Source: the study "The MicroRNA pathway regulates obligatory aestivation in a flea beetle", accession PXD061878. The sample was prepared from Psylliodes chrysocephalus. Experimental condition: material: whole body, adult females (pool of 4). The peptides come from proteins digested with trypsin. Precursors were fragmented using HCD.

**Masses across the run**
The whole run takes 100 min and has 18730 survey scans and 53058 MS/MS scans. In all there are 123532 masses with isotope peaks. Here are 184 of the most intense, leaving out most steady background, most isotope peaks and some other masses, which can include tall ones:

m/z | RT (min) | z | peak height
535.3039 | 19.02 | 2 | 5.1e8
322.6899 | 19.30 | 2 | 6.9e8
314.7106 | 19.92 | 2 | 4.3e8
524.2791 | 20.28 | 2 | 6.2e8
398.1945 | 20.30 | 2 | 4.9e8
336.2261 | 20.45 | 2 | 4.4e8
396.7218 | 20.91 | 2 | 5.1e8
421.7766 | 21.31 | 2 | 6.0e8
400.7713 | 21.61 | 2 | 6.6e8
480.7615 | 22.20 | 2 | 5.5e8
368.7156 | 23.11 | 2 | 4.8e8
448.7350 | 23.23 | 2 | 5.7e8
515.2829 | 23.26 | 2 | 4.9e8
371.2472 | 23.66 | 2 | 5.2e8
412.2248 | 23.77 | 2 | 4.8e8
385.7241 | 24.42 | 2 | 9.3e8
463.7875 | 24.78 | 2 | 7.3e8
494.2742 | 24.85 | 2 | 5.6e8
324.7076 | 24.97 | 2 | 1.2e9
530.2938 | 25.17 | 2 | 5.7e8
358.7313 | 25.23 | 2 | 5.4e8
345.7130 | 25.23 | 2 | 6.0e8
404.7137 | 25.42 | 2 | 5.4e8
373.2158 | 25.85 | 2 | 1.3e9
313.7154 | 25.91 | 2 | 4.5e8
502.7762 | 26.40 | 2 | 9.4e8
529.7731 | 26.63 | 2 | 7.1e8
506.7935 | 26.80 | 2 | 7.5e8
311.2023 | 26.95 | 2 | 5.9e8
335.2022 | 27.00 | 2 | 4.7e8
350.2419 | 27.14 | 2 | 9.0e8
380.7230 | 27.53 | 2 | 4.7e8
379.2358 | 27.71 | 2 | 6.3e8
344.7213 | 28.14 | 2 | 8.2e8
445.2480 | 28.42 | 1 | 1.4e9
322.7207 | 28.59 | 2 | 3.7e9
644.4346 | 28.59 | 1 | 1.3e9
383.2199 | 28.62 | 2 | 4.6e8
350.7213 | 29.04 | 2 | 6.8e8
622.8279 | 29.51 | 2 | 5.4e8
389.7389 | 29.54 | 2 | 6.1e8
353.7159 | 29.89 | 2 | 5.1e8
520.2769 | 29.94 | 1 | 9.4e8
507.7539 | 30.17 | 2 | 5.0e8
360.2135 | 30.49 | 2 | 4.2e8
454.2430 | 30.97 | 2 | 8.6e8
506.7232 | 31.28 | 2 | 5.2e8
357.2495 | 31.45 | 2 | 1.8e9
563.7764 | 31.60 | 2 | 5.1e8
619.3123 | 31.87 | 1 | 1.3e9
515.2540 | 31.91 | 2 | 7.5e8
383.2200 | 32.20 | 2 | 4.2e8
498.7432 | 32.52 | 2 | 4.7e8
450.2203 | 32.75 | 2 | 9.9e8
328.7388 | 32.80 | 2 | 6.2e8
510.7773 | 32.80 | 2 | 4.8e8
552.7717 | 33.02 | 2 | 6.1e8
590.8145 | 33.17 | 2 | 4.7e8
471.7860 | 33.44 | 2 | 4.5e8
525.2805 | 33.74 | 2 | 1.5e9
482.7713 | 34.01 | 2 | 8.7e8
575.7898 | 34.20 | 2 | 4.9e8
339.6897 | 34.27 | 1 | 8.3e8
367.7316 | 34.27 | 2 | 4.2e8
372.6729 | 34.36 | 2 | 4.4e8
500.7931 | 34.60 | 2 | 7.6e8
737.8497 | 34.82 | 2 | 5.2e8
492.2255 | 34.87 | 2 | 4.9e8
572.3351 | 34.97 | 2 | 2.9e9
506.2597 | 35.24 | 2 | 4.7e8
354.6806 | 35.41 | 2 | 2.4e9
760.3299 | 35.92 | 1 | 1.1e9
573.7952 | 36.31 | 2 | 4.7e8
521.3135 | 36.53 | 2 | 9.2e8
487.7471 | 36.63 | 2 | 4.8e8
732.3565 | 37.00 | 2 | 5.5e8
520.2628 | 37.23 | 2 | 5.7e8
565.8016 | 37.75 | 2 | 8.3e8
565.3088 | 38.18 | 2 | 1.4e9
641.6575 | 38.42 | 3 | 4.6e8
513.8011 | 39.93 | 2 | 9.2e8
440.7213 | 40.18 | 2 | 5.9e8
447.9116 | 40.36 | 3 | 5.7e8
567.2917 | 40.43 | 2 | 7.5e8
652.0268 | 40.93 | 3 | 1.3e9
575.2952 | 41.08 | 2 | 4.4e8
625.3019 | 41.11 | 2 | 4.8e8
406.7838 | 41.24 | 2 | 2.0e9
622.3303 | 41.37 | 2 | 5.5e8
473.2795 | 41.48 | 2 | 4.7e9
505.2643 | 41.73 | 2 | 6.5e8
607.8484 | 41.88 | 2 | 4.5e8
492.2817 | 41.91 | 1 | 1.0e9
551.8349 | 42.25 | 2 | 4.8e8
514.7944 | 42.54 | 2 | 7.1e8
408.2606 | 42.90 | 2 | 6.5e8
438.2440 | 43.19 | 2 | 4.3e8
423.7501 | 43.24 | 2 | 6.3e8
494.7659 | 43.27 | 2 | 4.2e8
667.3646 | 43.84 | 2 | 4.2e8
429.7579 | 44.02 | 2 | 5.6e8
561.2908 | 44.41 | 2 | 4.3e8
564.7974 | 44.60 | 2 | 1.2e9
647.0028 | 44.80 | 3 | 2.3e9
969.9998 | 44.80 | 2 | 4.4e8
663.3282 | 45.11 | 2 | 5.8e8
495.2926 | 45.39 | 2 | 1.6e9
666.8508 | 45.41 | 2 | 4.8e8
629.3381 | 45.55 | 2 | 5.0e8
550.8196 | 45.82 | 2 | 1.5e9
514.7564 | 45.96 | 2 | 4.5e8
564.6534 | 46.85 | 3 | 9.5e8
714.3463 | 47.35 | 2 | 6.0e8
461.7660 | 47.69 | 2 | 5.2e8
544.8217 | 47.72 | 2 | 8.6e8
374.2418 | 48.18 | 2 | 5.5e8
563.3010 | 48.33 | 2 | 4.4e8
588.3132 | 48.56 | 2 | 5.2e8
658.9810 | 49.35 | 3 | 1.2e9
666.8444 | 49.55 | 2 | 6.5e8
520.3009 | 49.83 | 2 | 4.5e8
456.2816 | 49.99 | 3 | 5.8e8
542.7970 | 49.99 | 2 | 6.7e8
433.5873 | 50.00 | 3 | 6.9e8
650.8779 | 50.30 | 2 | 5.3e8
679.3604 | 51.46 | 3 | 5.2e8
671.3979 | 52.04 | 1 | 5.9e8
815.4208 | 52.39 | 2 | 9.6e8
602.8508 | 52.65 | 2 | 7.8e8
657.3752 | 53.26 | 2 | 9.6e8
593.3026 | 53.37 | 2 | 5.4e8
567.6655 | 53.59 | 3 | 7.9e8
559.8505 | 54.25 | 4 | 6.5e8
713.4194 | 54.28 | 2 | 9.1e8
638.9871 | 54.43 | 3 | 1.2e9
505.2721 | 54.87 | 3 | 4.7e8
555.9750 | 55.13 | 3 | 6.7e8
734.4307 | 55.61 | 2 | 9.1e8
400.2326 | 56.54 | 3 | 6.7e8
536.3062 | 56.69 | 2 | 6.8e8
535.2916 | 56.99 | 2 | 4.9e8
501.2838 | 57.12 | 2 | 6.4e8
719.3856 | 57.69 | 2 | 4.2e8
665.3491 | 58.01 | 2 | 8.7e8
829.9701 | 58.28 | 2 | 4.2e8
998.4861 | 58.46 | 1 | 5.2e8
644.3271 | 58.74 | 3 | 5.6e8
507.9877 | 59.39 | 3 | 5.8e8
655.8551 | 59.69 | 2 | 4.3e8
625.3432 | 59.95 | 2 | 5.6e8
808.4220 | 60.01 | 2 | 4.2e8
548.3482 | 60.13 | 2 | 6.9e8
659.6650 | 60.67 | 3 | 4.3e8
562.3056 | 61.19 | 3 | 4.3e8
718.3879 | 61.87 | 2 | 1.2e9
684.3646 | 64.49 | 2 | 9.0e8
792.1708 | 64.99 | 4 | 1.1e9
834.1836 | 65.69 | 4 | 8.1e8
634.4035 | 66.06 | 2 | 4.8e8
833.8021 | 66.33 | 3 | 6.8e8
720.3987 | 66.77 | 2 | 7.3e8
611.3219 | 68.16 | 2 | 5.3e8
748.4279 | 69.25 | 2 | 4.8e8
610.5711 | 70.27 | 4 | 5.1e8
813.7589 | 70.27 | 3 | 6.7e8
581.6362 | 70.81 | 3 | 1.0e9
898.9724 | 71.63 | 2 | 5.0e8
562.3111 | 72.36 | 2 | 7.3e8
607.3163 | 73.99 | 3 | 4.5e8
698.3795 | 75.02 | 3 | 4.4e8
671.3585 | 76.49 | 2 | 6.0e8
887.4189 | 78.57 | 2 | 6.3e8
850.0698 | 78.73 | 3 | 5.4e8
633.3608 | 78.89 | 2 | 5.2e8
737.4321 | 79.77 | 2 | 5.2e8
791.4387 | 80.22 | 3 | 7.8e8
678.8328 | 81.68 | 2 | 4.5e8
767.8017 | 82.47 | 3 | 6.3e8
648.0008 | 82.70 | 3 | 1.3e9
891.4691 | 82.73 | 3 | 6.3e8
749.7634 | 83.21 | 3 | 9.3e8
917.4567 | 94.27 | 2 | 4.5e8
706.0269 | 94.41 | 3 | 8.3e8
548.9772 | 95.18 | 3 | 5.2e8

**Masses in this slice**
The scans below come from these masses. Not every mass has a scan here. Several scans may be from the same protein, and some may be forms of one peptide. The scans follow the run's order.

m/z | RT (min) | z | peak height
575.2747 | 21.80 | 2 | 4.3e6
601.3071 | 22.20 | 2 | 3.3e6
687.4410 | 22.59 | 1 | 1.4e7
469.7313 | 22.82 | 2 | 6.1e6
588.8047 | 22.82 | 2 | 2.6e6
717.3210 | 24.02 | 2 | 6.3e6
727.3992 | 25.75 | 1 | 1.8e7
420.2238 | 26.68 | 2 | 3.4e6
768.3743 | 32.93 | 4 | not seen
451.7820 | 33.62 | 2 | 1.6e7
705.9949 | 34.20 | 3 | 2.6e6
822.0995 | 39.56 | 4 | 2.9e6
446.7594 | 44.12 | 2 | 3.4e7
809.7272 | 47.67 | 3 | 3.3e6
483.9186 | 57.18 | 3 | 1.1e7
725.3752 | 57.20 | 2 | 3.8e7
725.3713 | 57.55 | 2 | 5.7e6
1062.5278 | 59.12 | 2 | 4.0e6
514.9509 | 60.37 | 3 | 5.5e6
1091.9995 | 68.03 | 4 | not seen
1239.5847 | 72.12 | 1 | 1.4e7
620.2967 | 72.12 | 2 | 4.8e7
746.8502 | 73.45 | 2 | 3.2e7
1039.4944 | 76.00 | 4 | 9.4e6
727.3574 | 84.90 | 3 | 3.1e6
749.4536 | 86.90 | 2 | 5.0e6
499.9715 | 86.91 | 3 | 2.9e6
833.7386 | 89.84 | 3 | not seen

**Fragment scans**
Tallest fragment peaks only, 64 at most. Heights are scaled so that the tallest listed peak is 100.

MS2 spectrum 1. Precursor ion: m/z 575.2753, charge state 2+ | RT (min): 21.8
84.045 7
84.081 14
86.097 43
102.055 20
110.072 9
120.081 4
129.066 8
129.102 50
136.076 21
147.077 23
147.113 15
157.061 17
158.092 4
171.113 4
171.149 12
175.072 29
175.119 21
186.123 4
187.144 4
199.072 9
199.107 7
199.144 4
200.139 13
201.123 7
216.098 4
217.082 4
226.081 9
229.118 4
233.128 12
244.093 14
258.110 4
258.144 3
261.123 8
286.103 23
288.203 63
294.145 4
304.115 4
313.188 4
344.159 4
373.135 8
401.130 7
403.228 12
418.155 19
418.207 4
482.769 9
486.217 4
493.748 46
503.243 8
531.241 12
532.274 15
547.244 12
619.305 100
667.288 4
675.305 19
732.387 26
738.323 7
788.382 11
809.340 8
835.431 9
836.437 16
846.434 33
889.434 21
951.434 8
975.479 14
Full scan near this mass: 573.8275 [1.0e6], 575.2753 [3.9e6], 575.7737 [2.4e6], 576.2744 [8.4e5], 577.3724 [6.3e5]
Peak annotations: 175.119 [y1+]; 288.203 [y2+]; 403.228 [y3+]; 532.274 [y4+]; 619.305 [y5+]; 732.387 [y6+]; 846.434 [y7+]; 975.479 [y8+]; 175.072 [b2+]; 304.115 [b3+]; 418.155 [b4+]; 531.241 [b5+]; 158.092 [y1-NH3+]; 157.061 [b2-H2O+]; 286.103 [b3-H2O+]; 401.130 [b4-NH3+]; 147.077 [a2+]; 503.243 [a5+]; 199.072 [int SE-H2O]; 201.123 [int IS]; 216.098 [int EN-CO]; 217.082 [int SE]; 226.081 [int EN-H2O]; 229.118 [int DL]; 244.093 [int EN]; 84.045 [imm(E-H2O)]; 86.097 [imm(L/I)]; 102.055 [imm(E)]
Proposed peptide: SSENISEDLR, probability 99%

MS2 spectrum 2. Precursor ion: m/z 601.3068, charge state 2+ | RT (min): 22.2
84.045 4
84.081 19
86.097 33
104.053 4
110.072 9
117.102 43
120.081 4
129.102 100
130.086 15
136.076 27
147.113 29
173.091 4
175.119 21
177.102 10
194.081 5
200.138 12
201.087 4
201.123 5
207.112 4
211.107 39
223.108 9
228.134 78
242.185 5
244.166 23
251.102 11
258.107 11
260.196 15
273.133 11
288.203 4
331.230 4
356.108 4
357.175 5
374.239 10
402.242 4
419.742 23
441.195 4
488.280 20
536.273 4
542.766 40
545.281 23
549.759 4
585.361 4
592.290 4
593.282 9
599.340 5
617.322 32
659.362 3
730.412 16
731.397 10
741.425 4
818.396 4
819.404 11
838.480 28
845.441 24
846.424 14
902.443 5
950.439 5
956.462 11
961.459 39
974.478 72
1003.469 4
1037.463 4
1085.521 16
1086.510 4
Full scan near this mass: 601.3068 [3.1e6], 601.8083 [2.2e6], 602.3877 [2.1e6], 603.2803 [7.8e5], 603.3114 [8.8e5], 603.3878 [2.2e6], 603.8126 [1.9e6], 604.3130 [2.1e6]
Peak annotations: 147.113 [y1+]; 260.196 [y2+]; 374.239 [y3+]; 488.280 [y4+]; 617.322 [y5+]; 730.412 [y6+]; 845.441 [y7+]; 974.478 [y8+]; 228.134 [b2+]; 357.175 [b3+]; 129.102 [y1-H2O+]; 130.086 [y1-NH3+]; 242.185 [y2-H2O+]; 956.462 [y8-H2O+]; 1085.521 [y9-NH3+]; 542.766 [y9-H2O++]; 211.107 [b2-NH3+]; 200.138 [a2+]; 592.290 [precursor-H2O++]; 258.107 [int QE]; 84.045 [imm(E-H2O)]; 84.081 [imm(K-NH3)]; 86.097 [imm(L/I)]
Proposed peptide: VQEDIENNLK, probability 99%

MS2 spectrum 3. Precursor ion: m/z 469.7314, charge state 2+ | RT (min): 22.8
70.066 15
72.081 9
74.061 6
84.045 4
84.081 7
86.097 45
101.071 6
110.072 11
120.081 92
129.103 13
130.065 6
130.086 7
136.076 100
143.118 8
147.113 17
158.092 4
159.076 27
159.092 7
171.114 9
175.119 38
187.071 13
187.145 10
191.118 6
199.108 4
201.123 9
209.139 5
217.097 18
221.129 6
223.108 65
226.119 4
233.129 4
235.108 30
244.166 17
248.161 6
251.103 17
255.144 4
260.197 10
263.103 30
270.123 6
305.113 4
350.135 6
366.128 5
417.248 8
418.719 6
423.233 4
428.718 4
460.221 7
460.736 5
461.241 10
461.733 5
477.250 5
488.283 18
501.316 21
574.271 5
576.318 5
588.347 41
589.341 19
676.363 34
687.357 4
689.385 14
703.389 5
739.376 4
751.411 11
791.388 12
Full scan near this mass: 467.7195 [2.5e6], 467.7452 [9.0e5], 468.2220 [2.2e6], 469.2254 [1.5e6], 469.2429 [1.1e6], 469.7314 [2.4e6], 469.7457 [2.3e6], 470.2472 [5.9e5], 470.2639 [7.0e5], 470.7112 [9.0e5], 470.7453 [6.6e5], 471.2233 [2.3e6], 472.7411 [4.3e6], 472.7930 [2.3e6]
Peak annotations: 175.119 [y1+]; 417.248 [y3+]; 488.283 [y4+]; 676.363 [y6+]; 791.388 [y7+]; 263.103 [b2+]; 350.135 [b3+]; 158.092 [y1-NH3+]; 235.108 [a2+]; 74.061 [imm(T)]; 84.045 [imm(E-H2O)]; 86.097 [imm(L/I)]; 120.081 [imm(F)]
Proposed peptide: FDSTALER, probability 99%

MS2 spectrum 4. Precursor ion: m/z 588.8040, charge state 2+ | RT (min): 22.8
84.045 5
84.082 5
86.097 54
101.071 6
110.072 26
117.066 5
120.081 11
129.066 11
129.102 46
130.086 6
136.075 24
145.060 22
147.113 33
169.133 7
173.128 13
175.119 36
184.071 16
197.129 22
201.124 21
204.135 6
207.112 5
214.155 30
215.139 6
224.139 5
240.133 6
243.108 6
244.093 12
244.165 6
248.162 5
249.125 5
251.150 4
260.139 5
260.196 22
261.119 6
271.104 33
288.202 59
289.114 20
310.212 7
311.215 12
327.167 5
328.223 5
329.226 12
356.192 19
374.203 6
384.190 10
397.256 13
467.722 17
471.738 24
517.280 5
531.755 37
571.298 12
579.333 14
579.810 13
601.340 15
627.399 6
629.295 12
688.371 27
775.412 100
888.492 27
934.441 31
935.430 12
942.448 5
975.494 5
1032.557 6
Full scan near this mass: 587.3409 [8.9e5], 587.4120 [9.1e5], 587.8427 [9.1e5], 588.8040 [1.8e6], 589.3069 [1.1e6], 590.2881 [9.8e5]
Peak annotations: 147.113 [y1+]; 260.196 [y2+]; 397.256 [y3+]; 601.340 [y5+]; 688.371 [y6+]; 775.412 [y7+]; 888.492 [y8+]; 1032.557 [y10+]; 145.060 [b2+]; 289.114 [b4+]; 129.102 [y1-H2O+]; 130.086 [y1-NH3+]; 184.071 [b3-H2O+]; 271.104 [b4-H2O+]; 384.190 [b5-H2O+]; 117.066 [a2+]; 261.119 [a4+]; 173.128 [int SI-CO]; 201.124 [int SI]; 251.150 [int HL]; 84.082 [imm(K-NH3)]; 86.097 [imm(L/I)]; 110.072 [imm(H)]; 120.081 [imm(F)]
Proposed peptide: GSGSISSGFHLK, probability 99%

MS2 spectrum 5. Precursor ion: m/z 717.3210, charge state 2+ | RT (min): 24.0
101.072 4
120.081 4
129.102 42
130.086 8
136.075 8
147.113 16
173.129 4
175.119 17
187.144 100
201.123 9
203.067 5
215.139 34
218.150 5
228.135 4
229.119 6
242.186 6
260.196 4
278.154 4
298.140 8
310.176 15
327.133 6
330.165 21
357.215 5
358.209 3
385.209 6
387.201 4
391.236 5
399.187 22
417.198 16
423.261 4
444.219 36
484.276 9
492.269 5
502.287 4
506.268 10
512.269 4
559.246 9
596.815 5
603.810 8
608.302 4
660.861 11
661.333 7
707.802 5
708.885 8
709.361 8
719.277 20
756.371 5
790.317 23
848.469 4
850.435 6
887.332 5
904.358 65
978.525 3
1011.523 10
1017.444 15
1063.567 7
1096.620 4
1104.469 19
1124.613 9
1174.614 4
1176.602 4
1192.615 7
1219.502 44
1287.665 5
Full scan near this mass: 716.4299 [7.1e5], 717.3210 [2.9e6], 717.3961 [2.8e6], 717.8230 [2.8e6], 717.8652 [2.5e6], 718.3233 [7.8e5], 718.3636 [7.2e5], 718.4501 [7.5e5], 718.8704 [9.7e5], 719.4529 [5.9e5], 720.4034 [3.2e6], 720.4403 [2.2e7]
Peak annotations: 175.119 [y1+]; 387.201 [y3+]; 444.219 [y4+]; 559.246 [y5+]; 719.277 [y6+]; 790.317 [y7+]; 904.358 [y8+]; 1017.444 [y9+]; 1104.469 [y10+]; 1219.502 [y11+]; 215.139 [b2+]; 330.165 [b3+]; 417.198 [b4+]; 887.332 [y8-NH3+]; 399.187 [b4-H2O+]; 512.269 [b5-H2O+]; 187.144 [a2+]; 173.129 [int SI-CO]; 201.123 [int SI]; 203.067 [int DS]; 228.135 [int IN]; 229.119 [int LD]
Proposed peptide: TLDSINAC[+57.0215]DGPDR, probability 99%

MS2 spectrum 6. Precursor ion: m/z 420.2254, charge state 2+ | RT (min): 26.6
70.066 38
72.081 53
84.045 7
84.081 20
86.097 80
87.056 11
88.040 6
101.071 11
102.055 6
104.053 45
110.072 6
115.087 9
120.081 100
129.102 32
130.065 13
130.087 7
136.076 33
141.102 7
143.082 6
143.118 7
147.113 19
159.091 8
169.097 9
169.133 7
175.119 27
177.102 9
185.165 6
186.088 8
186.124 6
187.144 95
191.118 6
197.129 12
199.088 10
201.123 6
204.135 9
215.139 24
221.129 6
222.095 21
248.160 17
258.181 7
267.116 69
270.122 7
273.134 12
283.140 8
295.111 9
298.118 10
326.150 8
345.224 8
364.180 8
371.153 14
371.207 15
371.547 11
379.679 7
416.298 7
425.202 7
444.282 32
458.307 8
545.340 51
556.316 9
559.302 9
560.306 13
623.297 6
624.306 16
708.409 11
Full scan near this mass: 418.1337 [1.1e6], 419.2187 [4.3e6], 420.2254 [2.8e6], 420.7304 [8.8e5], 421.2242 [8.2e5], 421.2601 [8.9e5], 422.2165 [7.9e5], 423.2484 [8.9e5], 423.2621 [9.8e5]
Peak annotations: 175.119 [y1+]; 345.224 [y3+]; 458.307 [y4+]; 545.340 [y5+]; 708.409 [y6+]; 295.111 [b2+]; 267.116 [a2+]; 72.081 [imm(V)]; 86.097 [imm(L/I)]; 104.053 [imm(M)]; 136.076 [imm(Y)]
Proposed peptide: MYSLVAR, probability 98%

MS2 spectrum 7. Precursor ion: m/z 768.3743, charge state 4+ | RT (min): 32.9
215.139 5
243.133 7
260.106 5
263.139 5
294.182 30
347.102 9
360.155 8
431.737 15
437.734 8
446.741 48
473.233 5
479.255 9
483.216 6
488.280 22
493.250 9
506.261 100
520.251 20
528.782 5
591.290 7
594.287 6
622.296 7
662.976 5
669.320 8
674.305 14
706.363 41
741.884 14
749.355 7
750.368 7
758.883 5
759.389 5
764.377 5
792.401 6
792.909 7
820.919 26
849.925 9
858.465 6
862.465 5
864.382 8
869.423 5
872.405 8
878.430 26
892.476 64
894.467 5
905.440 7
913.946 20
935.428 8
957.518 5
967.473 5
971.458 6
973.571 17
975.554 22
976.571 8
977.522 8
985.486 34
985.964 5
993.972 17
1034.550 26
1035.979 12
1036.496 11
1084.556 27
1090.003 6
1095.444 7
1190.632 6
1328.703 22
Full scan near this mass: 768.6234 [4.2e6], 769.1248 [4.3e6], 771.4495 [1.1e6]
Peak annotations: 892.476 [y8+]; 446.741 [y8++]; 706.363 [y13++]; 741.884 [y14++]; 792.401 [y15++]; 820.919 [y16++]; 878.430 [y17++]; 913.946 [y18++]; 993.972 [y19++]; 662.976 [y19+++]; 674.305 [b7+]; 872.405 [b9+]; 985.486 [b10+]; 493.250 [b10++]; 1084.556 [b11+]; 1090.003 [b22++]; 622.296 [y6-NH3+]; 437.734 [y8-H2O++]; 869.423 [y17-H2O++]; 967.473 [b10-H2O+]; 215.139 [int TL]; 260.106 [int VC[+57.0215]]; 347.102 [int C[+57.0215]AD]; 520.251 [int PAVHD]; 792.909 [y15++ 13C]
Proposed peptide: GFGFGHAPTLVC[+57.0215]ADGTAPAVHDPRPNSGHK, probability 90%

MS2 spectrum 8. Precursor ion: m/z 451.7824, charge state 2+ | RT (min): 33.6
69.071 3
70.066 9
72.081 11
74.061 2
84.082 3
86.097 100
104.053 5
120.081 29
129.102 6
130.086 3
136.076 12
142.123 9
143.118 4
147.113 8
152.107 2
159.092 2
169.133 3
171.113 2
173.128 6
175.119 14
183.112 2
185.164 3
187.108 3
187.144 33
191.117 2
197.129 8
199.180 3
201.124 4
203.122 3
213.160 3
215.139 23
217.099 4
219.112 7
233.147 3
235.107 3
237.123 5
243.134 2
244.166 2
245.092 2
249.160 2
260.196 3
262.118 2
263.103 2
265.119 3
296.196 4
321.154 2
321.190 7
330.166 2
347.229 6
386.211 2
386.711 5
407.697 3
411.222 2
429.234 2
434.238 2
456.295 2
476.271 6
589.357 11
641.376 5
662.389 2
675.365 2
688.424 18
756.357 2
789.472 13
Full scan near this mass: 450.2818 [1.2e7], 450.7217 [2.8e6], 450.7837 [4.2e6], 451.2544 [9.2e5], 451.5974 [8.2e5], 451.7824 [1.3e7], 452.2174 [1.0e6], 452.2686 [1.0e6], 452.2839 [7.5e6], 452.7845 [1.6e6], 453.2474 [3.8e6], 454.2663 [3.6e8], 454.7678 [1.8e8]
Peak annotations: 147.113 [y1+]; 260.196 [y2+]; 347.229 [y3+]; 476.271 [y4+]; 589.357 [y5+]; 688.424 [y6+]; 789.472 [y7+]; 215.139 [b2+]; 129.102 [y1-H2O+]; 130.086 [y1-NH3+]; 197.129 [b2-H2O+]; 296.196 [b3-H2O+]; 187.144 [a2+]; 173.128 [int TV-CO]; 183.112 [int TV-H2O]; 185.164 [int VL-CO]; 201.124 [int TV]; 213.160 [int VL]; 243.134 [int LE]; 330.166 [int LES]; 429.234 [int VLES]; 72.081 [imm(V)]; 74.061 [imm(T)]; 84.082 [imm(K-NH3)]; 86.097 [imm(L/I)]
Proposed peptide: ITVLESIK, probability 99%

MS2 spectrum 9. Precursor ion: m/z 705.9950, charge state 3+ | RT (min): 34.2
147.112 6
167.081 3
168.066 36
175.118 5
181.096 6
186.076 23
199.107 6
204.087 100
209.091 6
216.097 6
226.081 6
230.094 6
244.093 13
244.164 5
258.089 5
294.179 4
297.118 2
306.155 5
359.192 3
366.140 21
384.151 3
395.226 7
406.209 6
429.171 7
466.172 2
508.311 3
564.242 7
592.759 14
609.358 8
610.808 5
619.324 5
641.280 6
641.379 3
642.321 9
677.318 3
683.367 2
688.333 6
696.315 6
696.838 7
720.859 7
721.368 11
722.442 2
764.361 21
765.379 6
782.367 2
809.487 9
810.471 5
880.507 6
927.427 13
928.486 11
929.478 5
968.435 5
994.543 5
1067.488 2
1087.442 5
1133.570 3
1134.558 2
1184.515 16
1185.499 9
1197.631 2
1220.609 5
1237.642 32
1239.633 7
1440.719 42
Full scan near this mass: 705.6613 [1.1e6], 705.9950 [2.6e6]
Peak annotations: 147.112 [y1+]; 294.179 [y2+]; 395.226 [y3+]; 508.311 [y4+]; 609.358 [y5+]; 722.442 [y6+]; 809.487 [y7+]; 880.507 [y8+]; 994.543 [y9+]; 244.093 [b2+]; 429.171 [b4+]; 226.081 [b2-H2O+]; 927.427 [b9-NH3+]; 216.097 [a2+]; 168.066 [HexNAc-2H2O oxonium]; 186.076 [HexNAc-H2O oxonium]; 204.087 [HexNAc oxonium]; 366.140 [HexHexNAc oxonium]; 619.324 [Y0++]; 720.859 [Y1++]; 1237.642 [Y0+]; 1440.719 [Y1+]
Proposed peptide: NENASLTITFK, glycosylated (about 876 Da of glycan, composition uncertain), taking the precursor as the M+2 isotope peak, probability 90%

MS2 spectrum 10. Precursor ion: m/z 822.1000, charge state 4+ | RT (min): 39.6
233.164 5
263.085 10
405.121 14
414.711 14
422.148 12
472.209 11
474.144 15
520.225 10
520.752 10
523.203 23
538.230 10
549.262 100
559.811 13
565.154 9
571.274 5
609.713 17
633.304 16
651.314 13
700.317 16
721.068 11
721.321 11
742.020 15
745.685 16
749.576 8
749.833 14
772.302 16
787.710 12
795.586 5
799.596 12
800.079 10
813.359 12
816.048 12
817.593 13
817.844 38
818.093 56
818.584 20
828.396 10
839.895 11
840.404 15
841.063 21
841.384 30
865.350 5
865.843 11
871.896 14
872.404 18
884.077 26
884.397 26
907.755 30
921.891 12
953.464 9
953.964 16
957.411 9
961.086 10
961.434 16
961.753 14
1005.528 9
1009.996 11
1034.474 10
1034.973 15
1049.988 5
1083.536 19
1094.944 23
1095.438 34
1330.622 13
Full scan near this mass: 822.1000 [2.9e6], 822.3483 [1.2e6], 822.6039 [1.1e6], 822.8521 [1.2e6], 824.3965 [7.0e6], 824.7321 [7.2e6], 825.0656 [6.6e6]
Peak annotations: 472.209 [y3+]; 571.274 [y4+]; 700.317 [y5+]; 414.711 [y6++]; 520.752 [y8++]; 549.262 [y9++]; 828.396 [y14++]; 871.896 [y15++]; 1034.474 [y18++]; 742.020 [y19+++]; 787.710 [y20+++]; 841.063 [y21+++]; 884.077 [y22+++]; 907.755 [y23+++]; 961.086 [y24+++]; 721.068 [y24++++]; 749.576 [y25++++]; 405.121 [b3+]; 565.154 [b4+]; 609.713 [b9++]; 772.302 [b12++]; 865.350 [b14++]; 921.891 [b15++]; 957.411 [b16++]; 1094.944 [b18++]; 263.085 [a2+]; 817.593 [precursor-H2O++++]; 817.844 [precursor-NH3++++]; 422.148 [int FNC[+57.0215]]; 721.321 [y24++++ 13C]; 749.833 [y25++++ 13C]; 818.093 [precursor-NH3++++ 13C]; 872.404 [y15++ 13C]; 1034.973 [y18++ 13C]; 1095.438 [b18++ 13C]
Proposed peptide: C[+39.9949]FNC[+57.0215]AEC[+57.0215]HRPLDSVLAC[+57.0215]DGPDKEVHC[+57.0215]R, probability 70%; something unlisted, probability 30%

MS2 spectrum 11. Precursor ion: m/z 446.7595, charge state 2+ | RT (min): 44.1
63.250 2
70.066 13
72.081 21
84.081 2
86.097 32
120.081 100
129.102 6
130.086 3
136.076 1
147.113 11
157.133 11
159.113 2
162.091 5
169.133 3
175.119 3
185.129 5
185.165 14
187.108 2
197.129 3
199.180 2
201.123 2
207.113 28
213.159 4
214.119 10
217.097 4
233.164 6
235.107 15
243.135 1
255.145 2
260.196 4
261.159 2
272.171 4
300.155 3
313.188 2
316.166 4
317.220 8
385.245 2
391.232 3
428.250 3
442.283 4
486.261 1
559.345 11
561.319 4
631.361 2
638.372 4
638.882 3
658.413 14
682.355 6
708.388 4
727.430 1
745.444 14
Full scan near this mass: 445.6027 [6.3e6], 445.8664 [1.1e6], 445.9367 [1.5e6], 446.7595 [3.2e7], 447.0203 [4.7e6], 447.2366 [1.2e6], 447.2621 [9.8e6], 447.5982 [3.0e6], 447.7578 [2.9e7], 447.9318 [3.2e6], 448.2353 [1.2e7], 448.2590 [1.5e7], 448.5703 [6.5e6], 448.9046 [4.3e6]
Peak annotations: 147.113 [y1+]; 260.196 [y2+]; 317.220 [y3+]; 559.345 [y5+]; 658.413 [y6+]; 745.444 [y7+]; 235.107 [b2+]; 129.102 [y1-H2O+]; 130.086 [y1-NH3+]; 428.250 [y4-H2O+]; 727.430 [y7-H2O+]; 217.097 [b2-H2O+]; 316.166 [b3-H2O+]; 207.113 [a2+]; 159.113 [int SV-CO]; 185.165 [int VL-CO]; 187.108 [int SV]; 213.159 [int VL]; 243.135 [int LE]; 300.155 [int LEG]; 72.081 [imm(V)]; 84.081 [imm(K-NH3)]; 86.097 [imm(L/I)]; 120.081 [imm(F)]
Proposed peptide: FSVLEGLK, probability 99%

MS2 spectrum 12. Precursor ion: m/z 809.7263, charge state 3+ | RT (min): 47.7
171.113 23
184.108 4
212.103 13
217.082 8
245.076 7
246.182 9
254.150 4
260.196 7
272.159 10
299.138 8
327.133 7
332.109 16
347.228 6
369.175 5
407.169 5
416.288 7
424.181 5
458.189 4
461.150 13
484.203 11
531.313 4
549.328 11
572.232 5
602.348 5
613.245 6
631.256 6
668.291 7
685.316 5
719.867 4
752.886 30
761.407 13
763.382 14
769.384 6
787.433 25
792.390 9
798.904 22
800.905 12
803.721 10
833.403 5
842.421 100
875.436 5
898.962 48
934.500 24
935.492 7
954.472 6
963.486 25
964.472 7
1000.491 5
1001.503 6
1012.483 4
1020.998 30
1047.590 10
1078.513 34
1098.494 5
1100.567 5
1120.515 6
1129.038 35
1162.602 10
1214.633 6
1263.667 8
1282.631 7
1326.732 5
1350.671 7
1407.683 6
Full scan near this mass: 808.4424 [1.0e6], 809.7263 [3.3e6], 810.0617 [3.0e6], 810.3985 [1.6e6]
Peak annotations: 260.196 [y2+]; 347.228 [y3+]; 549.328 [y5+]; 761.407 [y7+]; 875.436 [y8+]; 1282.631 [y11+]; 719.867 [y12++]; 763.382 [y13++]; 798.904 [y14++]; 842.421 [y15++]; 898.962 [y16++]; 963.486 [y17++]; 1020.998 [y18++]; 1078.513 [y19++]; 1129.038 [y20++]; 171.113 [b2+]; 272.159 [b3+]; 631.256 [b6+]; 531.313 [y5-H2O+]; 833.403 [y15-H2O++]; 954.472 [y17-H2O++]; 1012.483 [y18-NH3++]; 1120.515 [y20-NH3++]; 254.150 [b3-H2O+]; 369.175 [b4-H2O+]; 484.203 [b5-H2O+]; 613.245 [b6-H2O+]; 803.721 [precursor-H2O+++]; 184.108 [int NP-CO]; 212.103 [int NP]; 217.082 [int TD]; 245.076 [int DE]; 327.133 [int NPD]; 332.109 [int TDD]; 461.150 [int TDDE]
Proposed peptide: GLTDDEISASRPFYNPDTTSIK, probability 99%

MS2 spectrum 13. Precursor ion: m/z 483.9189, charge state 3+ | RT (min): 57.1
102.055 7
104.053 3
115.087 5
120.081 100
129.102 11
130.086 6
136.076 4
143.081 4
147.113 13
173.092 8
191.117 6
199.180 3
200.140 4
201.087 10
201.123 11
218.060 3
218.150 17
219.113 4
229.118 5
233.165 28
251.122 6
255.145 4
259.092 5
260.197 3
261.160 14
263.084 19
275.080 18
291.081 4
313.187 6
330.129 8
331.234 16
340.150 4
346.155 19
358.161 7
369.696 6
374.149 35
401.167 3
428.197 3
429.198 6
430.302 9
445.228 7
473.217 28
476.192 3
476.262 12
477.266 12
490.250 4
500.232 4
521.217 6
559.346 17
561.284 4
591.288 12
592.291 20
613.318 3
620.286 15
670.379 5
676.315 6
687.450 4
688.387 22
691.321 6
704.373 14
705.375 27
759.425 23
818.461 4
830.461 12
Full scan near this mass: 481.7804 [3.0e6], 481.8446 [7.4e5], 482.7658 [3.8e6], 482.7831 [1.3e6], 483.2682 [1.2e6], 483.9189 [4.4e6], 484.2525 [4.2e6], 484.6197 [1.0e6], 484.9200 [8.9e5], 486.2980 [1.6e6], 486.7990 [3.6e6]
Peak annotations: 147.113 [y1+]; 218.150 [y2+]; 331.234 [y3+]; 430.302 [y4+]; 559.346 [y5+]; 688.387 [y6+]; 759.425 [y7+]; 830.461 [y8+]; 218.060 [b2+]; 275.080 [b3+]; 374.149 [b4+]; 473.217 [b5+]; 620.286 [b6+]; 691.321 [b7+]; 129.102 [y1-H2O+]; 130.086 [y1-NH3+]; 200.140 [y2-H2O+]; 201.123 [y2-NH3+]; 670.379 [y6-H2O+]; 346.155 [a4+]; 592.291 [a6+]; 115.087 [int AA-CO]; 143.081 [int AA]; 173.092 [int AE-CO]; 191.117 [int FA-CO]; 201.087 [int AE]; 219.113 [int FA]; 229.118 [int EV]; 259.092 [int EE]; 313.187 [int GGVV]; 330.129 [int AEE]; 340.150 [int EEV-H2O]; 358.161 [int EEV]; 401.167 [int AAEE]; 429.198 [int AEEV]; 102.055 [imm(E)]; 120.081 [imm(F)]
Proposed peptide: C[+57.0215]GGVVFAAEEVLAK, probability 99%

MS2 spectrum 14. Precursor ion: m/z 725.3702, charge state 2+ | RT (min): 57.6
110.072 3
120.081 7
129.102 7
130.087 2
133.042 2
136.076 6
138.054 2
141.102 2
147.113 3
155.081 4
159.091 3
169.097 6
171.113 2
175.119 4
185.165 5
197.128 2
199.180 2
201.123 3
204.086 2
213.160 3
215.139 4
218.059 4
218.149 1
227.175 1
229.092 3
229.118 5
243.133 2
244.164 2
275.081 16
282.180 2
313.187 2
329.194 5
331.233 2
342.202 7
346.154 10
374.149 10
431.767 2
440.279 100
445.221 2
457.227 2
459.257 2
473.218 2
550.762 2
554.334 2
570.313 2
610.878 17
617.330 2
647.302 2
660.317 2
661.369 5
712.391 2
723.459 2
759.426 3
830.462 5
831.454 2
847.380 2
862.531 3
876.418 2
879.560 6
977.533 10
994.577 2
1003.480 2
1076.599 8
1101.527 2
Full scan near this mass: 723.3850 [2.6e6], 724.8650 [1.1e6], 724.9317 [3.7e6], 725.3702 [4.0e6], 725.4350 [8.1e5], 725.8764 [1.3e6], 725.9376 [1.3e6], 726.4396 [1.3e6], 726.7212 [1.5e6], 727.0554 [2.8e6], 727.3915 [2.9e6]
Same neutral mass as scan 13, at another charge and at about the same time. Shared peaks include that scan's b3+, b4+, b5+, y1+, y2+, y3+, y7+ and y8+.
Peak annotations: 147.113 [y1+]; 218.149 [y2+]; 331.233 [y3+]; 759.426 [y7+]; 830.462 [y8+]; 977.533 [y9+]; 1076.599 [y10+]; 218.059 [b2+]; 275.081 [b3+]; 374.149 [b4+]; 473.218 [b5+]; 129.102 [y1-H2O+]; 130.087 [y1-NH3+]; 201.123 [y2-NH3+]; 133.042 [a1+]; 346.154 [a4+]; 445.221 [a5+]; 313.187 [int GGVV]; 342.202 [int EVL]; 120.081 [imm(F)]
Proposed peptide: C[+57.0215]GGVVFAAEEVLAK, probability 90%

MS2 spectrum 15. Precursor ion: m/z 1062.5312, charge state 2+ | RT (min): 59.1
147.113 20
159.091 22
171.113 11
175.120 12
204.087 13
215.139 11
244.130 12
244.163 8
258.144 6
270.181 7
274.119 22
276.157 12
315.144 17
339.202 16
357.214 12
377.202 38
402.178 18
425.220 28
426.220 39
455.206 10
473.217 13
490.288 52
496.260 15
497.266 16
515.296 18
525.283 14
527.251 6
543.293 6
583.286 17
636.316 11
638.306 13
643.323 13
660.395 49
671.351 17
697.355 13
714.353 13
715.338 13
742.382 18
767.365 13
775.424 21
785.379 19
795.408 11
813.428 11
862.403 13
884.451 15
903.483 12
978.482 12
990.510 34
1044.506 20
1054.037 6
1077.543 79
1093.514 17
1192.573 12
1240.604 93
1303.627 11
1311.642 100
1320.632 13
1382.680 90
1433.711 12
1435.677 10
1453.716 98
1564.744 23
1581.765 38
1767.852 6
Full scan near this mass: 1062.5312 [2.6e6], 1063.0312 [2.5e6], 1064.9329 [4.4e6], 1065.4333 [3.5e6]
Peak annotations: 147.113 [y1+]; 276.157 [y2+]; 377.202 [y3+]; 490.288 [y4+]; 660.395 [y6+]; 775.424 [y7+]; 903.483 [y8+]; 990.510 [y9+]; 1077.543 [y10+]; 1240.604 [y11+]; 1311.642 [y12+]; 1382.680 [y13+]; 1453.716 [y14+]; 1581.765 [y15+]; 1767.852 [y16+]; 171.113 [b2+]; 270.181 [b3+]; 357.214 [b4+]; 543.293 [b5+]; 671.351 [b6+]; 742.382 [b7+]; 813.428 [b8+]; 258.144 [y2-H2O+]; 1564.744 [y15-NH3+]; 339.202 [b4-H2O+]; 525.283 [b5-H2O+]; 795.408 [b8-H2O+]; 515.296 [a5+]; 215.139 [int LT]; 244.130 [int GVS]; 274.119 [int SW]; 315.144 [int WQ]; 402.178 [int SWQ]; 473.217 [int SWQA]; 159.091 [imm(W)]
Proposed peptide: LGVSWQAAAYSSQDGILTEK, probability 99%

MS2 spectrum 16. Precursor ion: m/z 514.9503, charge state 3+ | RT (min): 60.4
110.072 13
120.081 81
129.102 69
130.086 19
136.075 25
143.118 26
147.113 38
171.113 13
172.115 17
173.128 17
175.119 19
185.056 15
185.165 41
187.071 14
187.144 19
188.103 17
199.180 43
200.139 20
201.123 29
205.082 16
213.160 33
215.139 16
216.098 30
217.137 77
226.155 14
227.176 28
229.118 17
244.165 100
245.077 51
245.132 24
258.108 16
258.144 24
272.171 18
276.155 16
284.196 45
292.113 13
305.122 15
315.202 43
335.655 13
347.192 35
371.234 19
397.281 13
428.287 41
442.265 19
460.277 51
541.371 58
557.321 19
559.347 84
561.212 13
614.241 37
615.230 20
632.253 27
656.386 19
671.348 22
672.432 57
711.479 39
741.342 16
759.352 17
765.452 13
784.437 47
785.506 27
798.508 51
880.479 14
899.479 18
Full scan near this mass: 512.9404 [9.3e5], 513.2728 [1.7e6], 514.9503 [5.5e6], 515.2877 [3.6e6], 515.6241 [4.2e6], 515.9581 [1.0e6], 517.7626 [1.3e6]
Peak annotations: 147.113 [y1+]; 244.165 [y2+]; 315.202 [y3+]; 428.287 [y4+]; 541.371 [y5+]; 711.479 [y7+]; 798.508 [y8+]; 216.098 [b2+]; 561.212 [b5+]; 632.253 [b6+]; 129.102 [y1-H2O+]; 130.086 [y1-NH3+]; 226.155 [y2-H2O+]; 614.241 [b6-H2O+]; 615.230 [b6-NH3+]; 188.103 [a2+]; 258.144 [int LSG]; 284.196 [int GII]; 397.281 [int GIIL]
Proposed peptide: NTETDALSGIILAPK, probability 99%

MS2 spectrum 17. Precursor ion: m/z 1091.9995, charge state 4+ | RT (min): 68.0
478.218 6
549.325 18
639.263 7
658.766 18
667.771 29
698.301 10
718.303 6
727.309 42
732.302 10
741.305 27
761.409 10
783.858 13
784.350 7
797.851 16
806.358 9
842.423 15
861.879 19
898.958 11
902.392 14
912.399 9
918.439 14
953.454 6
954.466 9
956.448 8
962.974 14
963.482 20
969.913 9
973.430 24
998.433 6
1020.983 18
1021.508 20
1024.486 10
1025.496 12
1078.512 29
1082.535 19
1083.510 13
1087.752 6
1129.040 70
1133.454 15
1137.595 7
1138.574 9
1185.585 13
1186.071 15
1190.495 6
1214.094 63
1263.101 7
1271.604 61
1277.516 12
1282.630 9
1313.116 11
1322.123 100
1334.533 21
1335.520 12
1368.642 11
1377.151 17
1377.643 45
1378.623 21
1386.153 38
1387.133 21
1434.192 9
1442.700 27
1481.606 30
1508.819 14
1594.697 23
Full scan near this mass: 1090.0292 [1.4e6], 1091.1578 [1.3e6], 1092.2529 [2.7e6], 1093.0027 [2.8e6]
Compared with scan 12, the neutral mass is about 1937.81 Da heavier. Shared peaks include scan 12's y7+, y11+, y15++, y16++, y17++, y18++, y19++ and y20++.
Peak annotations: 549.325 [y5+]; 761.409 [y7+]; 1185.585 [y10+]; 1282.630 [y11+]; 842.423 [y15++]; 898.958 [y16++]; 963.482 [y17++]; 1020.983 [y18++]; 1078.512 [y19++]; 1129.040 [y20++]; 1214.094 [y22++]; 1271.604 [y23++]; 1322.123 [y24++]; 1386.153 [y25++]; 1442.700 [y26++]; 478.218 [b4+]; 698.301 [b6+]; 902.392 [b8+]; 973.430 [b9+]; 1133.454 [b10+]; 1190.495 [b11+]; 1277.516 [b12+]; 639.263 [b12++]; 1334.533 [b13+]; 667.771 [b13++]; 1481.606 [b14+]; 741.305 [b14++]; 1594.697 [b15+]; 797.851 [b15++]; 861.879 [b16++]; 912.399 [b17++]; 969.913 [b18++]; 998.433 [b19++]; 954.466 [y17-H2O++]; 1263.101 [y23-NH3++]; 1313.116 [y24-H2O++]; 1377.151 [y25-H2O++]; 1377.643 [y25-NH3++]; 1434.192 [y26-NH3++]; 658.766 [b13-H2O++]; 732.302 [b14-H2O++]; 1087.752 [precursor-NH3++++]
Proposed peptide: WGPHGYGFAC[+57.0215]GSGFLQTDGLTDDEISASRPFYNPDTTSIK, probability 98%

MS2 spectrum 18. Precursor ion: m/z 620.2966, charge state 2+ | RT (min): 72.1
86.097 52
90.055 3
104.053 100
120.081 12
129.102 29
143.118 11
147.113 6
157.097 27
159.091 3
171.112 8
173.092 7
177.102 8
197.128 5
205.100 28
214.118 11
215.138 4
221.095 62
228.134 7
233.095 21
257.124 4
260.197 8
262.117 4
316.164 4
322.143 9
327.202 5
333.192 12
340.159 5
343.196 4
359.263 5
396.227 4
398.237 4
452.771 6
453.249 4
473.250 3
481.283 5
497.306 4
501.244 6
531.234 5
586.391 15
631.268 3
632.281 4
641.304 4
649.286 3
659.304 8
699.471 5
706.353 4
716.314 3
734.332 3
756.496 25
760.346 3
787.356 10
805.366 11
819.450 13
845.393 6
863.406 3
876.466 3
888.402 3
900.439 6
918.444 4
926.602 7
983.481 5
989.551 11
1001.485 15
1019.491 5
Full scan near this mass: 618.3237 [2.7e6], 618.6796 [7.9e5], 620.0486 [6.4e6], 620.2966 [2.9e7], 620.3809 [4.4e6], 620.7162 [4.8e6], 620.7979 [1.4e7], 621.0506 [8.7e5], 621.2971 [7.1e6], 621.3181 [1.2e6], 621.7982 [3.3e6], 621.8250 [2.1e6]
Peak annotations: 90.055 [y1+]; 221.095 [y2+]; 322.143 [y3+]; 157.097 [b2+]; 214.118 [b3+]; 734.332 [b9+]; 805.366 [b10+]; 918.444 [b11+]; 1019.491 [b12+]; 531.234 [b6-H2O+]; 716.314 [b9-H2O+]; 787.356 [b10-H2O+]; 900.439 [b11-H2O+]; 1001.485 [b12-H2O+]; 129.102 [a2+]; 197.128 [int LT-H2O]; 205.100 [int TM-CO]; 215.138 [int LT]; 233.095 [int TM]; 257.124 [int GAGA]; 262.117 [int GFG]; 343.196 [int GALT]; 86.097 [imm(L/I)]; 104.053 [imm(M)]; 120.081 [imm(F)]
Proposed peptide: GVGFGMGAGALTMA, probability 99%

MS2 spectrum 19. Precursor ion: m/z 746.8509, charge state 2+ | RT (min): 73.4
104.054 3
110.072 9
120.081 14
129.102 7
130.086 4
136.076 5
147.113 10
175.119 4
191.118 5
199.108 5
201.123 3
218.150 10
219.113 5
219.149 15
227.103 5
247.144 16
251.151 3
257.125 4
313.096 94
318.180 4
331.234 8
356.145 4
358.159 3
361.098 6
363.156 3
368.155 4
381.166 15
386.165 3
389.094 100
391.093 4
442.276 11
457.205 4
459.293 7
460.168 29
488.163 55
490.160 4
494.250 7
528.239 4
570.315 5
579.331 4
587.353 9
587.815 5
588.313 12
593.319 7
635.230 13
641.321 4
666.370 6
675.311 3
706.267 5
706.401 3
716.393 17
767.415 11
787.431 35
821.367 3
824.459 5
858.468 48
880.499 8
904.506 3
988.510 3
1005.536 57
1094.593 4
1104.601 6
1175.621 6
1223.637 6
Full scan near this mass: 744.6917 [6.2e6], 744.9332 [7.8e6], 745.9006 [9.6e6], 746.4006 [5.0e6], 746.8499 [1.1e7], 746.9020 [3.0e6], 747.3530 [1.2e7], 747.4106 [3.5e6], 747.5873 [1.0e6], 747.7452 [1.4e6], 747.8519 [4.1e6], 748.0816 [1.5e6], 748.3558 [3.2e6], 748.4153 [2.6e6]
Peak annotations: 147.113 [y1+]; 218.150 [y2+]; 331.234 [y3+]; 459.293 [y4+]; 587.353 [y5+]; 716.393 [y6+]; 787.431 [y7+]; 858.468 [y8+]; 1005.536 [y9+]; 1104.601 [y10+]; 389.094 [b4+]; 488.163 [b5+]; 635.230 [b6+]; 706.267 [b7+]; 129.102 [y1-H2O+]; 130.086 [y1-NH3+]; 201.123 [y2-NH3+]; 988.510 [y9-NH3+]; 361.098 [a4+]; 460.168 [a5+]; 191.118 [int FA-CO]; 219.113 [int FA]; 219.149 [int VF-CO]; 247.144 [int VF]; 257.125 [int QQ]; 318.180 [int VFA]; 368.155 [int EQQ-H2O]; 386.165 [int EQQ]; 457.205 [int AEQQ]; 104.054 [imm(M)]; 120.081 [imm(F)]
Proposed peptide: C[+39.9949]GGMVFAAEQQLAK, probability 65%; something unlisted, probability 35%

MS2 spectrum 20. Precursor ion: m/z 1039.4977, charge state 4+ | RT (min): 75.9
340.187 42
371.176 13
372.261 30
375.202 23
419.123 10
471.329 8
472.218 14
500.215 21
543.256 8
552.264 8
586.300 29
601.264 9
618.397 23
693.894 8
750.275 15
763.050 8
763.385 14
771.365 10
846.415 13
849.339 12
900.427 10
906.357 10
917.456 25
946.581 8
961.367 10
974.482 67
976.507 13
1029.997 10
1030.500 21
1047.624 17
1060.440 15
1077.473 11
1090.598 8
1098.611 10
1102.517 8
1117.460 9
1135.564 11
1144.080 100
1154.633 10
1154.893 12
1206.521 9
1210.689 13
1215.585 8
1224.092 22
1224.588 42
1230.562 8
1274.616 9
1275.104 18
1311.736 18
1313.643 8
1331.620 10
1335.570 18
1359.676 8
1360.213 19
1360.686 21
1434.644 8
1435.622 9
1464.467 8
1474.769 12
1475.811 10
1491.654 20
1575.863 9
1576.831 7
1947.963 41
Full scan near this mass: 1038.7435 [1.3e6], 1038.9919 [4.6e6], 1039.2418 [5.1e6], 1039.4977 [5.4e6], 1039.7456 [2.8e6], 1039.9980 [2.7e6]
Peak annotations: 372.261 [y3+]; 471.329 [y4+]; 618.397 [y5+]; 946.581 [y8+]; 1047.624 [y9+]; 1210.689 [y10+]; 1311.736 [y11+]; 1575.863 [y13+]; 1947.963 [y16+]; 974.482 [y16++]; 1144.080 [y19++]; 763.050 [y19+++]; 1224.092 [y20++]; 1274.616 [y21++]; 1359.676 [y23++]; 375.202 [b3+]; 586.300 [b5+]; 846.415 [b7+]; 917.456 [b8+]; 1077.473 [b9+]; 1206.521 [b10+]; 1335.570 [b11+]; 1434.644 [b12+]; 1491.654 [b13+]; 1029.997 [y17-H2O++]; 1030.500 [y17-NH3++]; 1135.564 [y19-NH3++]; 1215.585 [y20-NH3++]; 900.427 [b8-NH3+]; 1060.440 [b9-NH3+]; 340.187 [int PLE]; 371.176 [int C[+57.0215]PL]; 419.123 [int C[+57.0215]EE]; 472.218 [int PNPY]; 500.215 [int C[+57.0215]PLE]; 543.256 [int PNPYA]; 552.264 [int PLEPD]; 750.275 [int PYAC[+57.0215]EE]; 763.385 [y19+++ 13C]; 1224.588 [y20++ 13C]
Proposed peptide: FNLPNPYAC[+57.0215]EEVGLTC[+57.0215]PLEPDC[+57.0215]TYTYTNTIFVKPK with an M+3 precursor, probability 99%

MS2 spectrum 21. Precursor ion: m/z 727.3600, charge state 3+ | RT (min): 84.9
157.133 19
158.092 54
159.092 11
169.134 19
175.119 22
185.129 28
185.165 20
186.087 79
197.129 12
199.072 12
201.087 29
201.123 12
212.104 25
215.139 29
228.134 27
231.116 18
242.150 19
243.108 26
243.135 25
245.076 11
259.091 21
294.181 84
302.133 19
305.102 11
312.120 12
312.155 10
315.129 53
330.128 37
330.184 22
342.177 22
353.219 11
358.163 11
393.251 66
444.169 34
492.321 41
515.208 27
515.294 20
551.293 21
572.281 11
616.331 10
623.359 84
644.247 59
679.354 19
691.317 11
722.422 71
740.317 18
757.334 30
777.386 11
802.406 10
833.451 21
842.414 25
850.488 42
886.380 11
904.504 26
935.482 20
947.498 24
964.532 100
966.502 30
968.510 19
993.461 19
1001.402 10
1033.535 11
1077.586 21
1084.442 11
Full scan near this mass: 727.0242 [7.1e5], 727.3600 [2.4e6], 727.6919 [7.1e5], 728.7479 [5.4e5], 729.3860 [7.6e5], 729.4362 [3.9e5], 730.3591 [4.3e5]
Peak annotations: 294.181 [y2+]; 393.251 [y3+]; 197.129 [y3++]; 492.321 [y4+]; 623.359 [y5+]; 722.422 [y6+]; 850.488 [y7+]; 964.532 [y8+]; 186.087 [b2+]; 315.129 [b3+]; 444.169 [b4+]; 515.208 [b5+]; 644.247 [b6+]; 757.334 [b7+]; 886.380 [b8+]; 1001.402 [b9+]; 833.451 [y7-NH3+]; 947.498 [y8-NH3+]; 740.317 [b7-NH3+]; 1084.442 [b10-H2O+]; 158.092 [a2+]; 201.087 [int AE]; 215.139 [int TL]; 228.134 [int LN]; 231.116 [int VM]; 243.108 [int NQ]; 243.135 [int EL]; 245.076 [int ED]; 259.091 [int EE]; 312.120 [int AEE-H2O]; 330.128 [int AEE]; 330.184 [int VMV]; 342.177 [int NQV]; 358.163 [int LED]
Proposed peptide: NAEEAELEDTLNQVMVVFK with an M+1 precursor, probability 99%

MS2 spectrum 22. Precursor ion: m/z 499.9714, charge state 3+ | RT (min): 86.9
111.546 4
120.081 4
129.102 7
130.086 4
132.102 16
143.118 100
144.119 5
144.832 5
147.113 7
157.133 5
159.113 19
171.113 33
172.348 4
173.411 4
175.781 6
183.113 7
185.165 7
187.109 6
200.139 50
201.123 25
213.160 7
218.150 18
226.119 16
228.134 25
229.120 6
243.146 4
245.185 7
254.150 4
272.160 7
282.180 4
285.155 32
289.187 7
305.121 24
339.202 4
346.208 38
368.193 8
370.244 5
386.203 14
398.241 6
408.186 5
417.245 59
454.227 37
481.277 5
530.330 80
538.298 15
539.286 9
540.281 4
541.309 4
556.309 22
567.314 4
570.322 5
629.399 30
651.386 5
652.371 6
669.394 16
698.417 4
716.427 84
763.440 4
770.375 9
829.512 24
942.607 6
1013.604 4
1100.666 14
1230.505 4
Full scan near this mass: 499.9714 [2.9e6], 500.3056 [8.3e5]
Peak annotations: 147.113 [y1+]; 218.150 [y2+]; 289.187 [y3+]; 346.208 [y4+]; 417.245 [y5+]; 530.330 [y6+]; 629.399 [y7+]; 716.427 [y8+]; 829.512 [y9+]; 942.607 [y10+]; 1100.666 [y12+]; 171.113 [b2+]; 285.155 [b3+]; 398.241 [b4+]; 556.309 [b6+]; 669.394 [b7+]; 129.102 [y1-H2O+]; 130.086 [y1-NH3+]; 200.139 [y2-H2O+]; 201.123 [y2-NH3+]; 272.160 [y3-NH3+]; 698.417 [y8-H2O+]; 538.298 [b6-H2O+]; 539.286 [b6-NH3+]; 651.386 [b7-H2O+]; 652.371 [b7-NH3+]; 143.118 [a2+]; 370.244 [a4+]; 159.113 [int SV-CO]; 185.165 [int VL-CO]; 187.109 [int SV]; 213.160 [int VL]; 228.134 [int IN]; 386.203 [int NISA]; 144.119 [a2+ 13C]
Proposed peptide: GINISAIISVLAGAAK, probability 99%

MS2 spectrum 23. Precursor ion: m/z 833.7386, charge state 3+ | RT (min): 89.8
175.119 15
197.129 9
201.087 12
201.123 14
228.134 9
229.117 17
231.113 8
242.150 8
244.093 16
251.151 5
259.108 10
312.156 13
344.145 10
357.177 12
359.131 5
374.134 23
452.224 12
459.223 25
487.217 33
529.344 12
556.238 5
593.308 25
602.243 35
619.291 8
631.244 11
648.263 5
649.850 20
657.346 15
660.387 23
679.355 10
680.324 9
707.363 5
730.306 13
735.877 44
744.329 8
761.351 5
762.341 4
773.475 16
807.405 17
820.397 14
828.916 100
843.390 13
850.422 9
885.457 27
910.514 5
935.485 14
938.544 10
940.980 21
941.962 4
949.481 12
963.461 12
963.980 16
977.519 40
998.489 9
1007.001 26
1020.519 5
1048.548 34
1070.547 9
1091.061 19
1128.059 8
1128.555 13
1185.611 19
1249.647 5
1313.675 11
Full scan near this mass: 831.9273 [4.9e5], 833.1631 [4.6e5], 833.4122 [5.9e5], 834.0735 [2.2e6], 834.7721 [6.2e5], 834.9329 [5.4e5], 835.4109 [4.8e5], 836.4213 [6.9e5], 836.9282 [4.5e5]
Peak annotations: 175.119 [y1+]; 452.224 [y3+]; 679.355 [y5+]; 807.405 [y6+]; 977.519 [y8+]; 1048.548 [y9+]; 1185.611 [y10+]; 593.308 [y10++]; 649.850 [y11++]; 707.363 [y12++]; 735.877 [y13++]; 828.916 [y14++]; 885.457 [y15++]; 949.481 [y16++]; 1007.001 [y17++]; 259.108 [b2+]; 374.134 [b3+]; 487.217 [b4+]; 602.243 [b5+]; 730.306 [b6+]; 843.390 [b7+]; 820.397 [y14-NH3++]; 940.980 [y16-NH3++]; 998.489 [y17-NH3++]; 231.113 [a2+]; 459.223 [a4+]; 201.123 [int DL-CO]; 228.134 [int QV]; 229.117 [int DL]; 242.150 [int QI]; 244.093 [int DQ]; 251.151 [int LH]; 344.145 [int DLD]; 357.177 [int LDQ]
Proposed peptide: [-17.0265]-QFDLDQIWGDLHAGIQQVYNR, probability 99%
Probable co-eluting peptide: QAFDDAIAELDTLNEDSYKDSTLIMQLLR/4 at m/z 832.91, with 529.344 [y4+]; 648.263 [b6+]; 660.387 [y5+]; 773.475 [y6+]

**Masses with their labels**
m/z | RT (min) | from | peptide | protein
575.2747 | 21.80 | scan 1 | SSENISEDLR | AAA+ ATPase domain-containing protein (A0A9P0CT69)
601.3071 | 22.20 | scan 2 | VQEDIENNLK | AAA+ ATPase domain-containing protein (A0A9P0CT69)
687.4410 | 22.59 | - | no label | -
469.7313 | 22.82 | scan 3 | FDSTALER | AAA+ ATPase domain-containing protein (A0A9P0CT69)
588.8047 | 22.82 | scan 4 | GSGSISSGFHLK | Uncharacterized protein (A0A9P0DBL2)
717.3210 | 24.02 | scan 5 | TLDSINAC[+57.0215]DGPDR | LIM zinc-binding domain-containing protein (A0A9P0CQ77)
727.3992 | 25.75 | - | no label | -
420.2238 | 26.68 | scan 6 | MYSLVAR | Cullin-1 (A0A9P0CQF1)
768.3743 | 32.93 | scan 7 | GFGFGHAPTLVC[+57.0215]ADGTAPAVHDPRPNSGHK | LIM zinc-binding domain-containing protein (A0A9P0CQ77)
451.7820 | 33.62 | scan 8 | ITVLESIK | AAA+ ATPase domain-containing protein (A0A9P0CT69)
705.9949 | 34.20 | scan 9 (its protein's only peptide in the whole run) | NENASLTITFK carrying about 876 Da of N-glycan of unsettled composition, taking the precursor as the M+2 isotope peak | MD-2-related lipid-recognition domain-containing protein (A0A9P0CQ94) (rests on one peptide)
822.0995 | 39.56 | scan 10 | C[+39.9949]FNC[+57.0215]AEC[+57.0215]HRPLDSVLAC[+57.0215]DGPDKEVHC[+57.0215]R (uncertain) | LIM zinc-binding domain-containing protein (A0A9P0CQ77), if the peptide is right
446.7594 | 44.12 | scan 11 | FSVLEGLK | AAA+ ATPase domain-containing protein (A0A9P0CT69)
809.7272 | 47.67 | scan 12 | GLTDDEISASRPFYNPDTTSIK | LIM zinc-binding domain-containing protein (A0A9P0CQ77)
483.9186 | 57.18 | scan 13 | C[+57.0215]GGVVFAAEEVLAK | LIM zinc-binding domain-containing protein (A0A9P0CQ77)
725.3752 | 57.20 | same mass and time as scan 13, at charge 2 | C[+57.0215]GGVVFAAEEVLAK | LIM zinc-binding domain-containing protein (A0A9P0CQ77)
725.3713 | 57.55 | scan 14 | C[+57.0215]GGVVFAAEEVLAK | LIM zinc-binding domain-containing protein (A0A9P0CQ77)
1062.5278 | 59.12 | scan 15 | LGVSWQAAAYSSQDGILTEK | AAA+ ATPase domain-containing protein (A0A9P0CT69)
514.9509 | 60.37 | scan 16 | NTETDALSGIILAPK | AAA+ ATPase domain-containing protein (A0A9P0CT69)
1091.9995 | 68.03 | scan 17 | WGPHGYGFAC[+57.0215]GSGFLQTDGLTDDEISASRPFYNPDTTSIK | LIM zinc-binding domain-containing protein (A0A9P0CQ77)
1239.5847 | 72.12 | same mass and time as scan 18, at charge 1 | GVGFGMGAGALTMA | LIM zinc-binding domain-containing protein (A0A9P0CQ77)
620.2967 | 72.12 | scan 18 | GVGFGMGAGALTMA | LIM zinc-binding domain-containing protein (A0A9P0CQ77)
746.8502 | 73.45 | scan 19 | C[+39.9949]GGMVFAAEQQLAK (uncertain) | LIM zinc-binding domain-containing protein (A0A9P0CQ77), if the peptide is right
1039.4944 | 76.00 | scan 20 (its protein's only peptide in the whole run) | FNLPNPYAC[+57.0215]EEVGLTC[+57.0215]PLEPDC[+57.0215]TYTYTNTIFVKPK with an M+3 precursor | MD-2-related lipid-recognition domain-containing protein (A0A9P0CQ94) (rests on one peptide)
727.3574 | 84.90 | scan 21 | NAEEAELEDTLNQVMVVFK with an M+1 precursor | Cullin-1 (A0A9P0CQF1)
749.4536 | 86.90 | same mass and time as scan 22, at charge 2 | GINISAIISVLAGAAK | Uncharacterized protein (A0A9P0DBL2)
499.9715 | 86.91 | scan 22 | GINISAIISVLAGAAK | Uncharacterized protein (A0A9P0DBL2)
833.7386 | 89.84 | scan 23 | [-17.0265]-QFDLDQIWGDLHAGIQQVYNR | Cullin-1 (A0A9P0CQF1)

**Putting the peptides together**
- Scans 1, 2, 3, 8, 11, 15 and 16: 7 peptides of AAA+ ATPase domain-containing protein (PSYICH_LOCUS5136, A0A9P0CT69). These scans cover residues 56-63, 226-233, 297-304, 315-329, 427-436, 539-558 and 612-621 of its 663 residues.
- Scans 4 and 22: 2 peptides of Uncharacterized protein (PSYICH_LOCUS15704, A0A9P0DBL2). These scans cover residues 404-419 and 1026-1037 of its 1068 residues.
- Scans 5, 7, 12, 13, 14, 17 and 18: 6 peptides of LIM zinc-binding domain-containing protein (PSYICH_LOCUS7590, A0A9P0CQ77). These scans cover residues 220-233, 250-262, 274-313, 381-410 and 478-491 of its 491 residues. Scans 10 and 19 may belong here too.
- Scans 6, 21 and 23: 3 peptides of Cullin-1 (PSYICH_LOCUS3096, A0A9P0CQF1). These scans cover residues 29-49, 337-343 and 451-469 of its 787 residues.
- Scans 9 and 20: 2 peptides of MD-2-related lipid-recognition domain-containing protein (PSYICH_LOCUS7343, A0A9P0CQ94). These scans cover residues 56-66 and 89-123 of its 159 residues.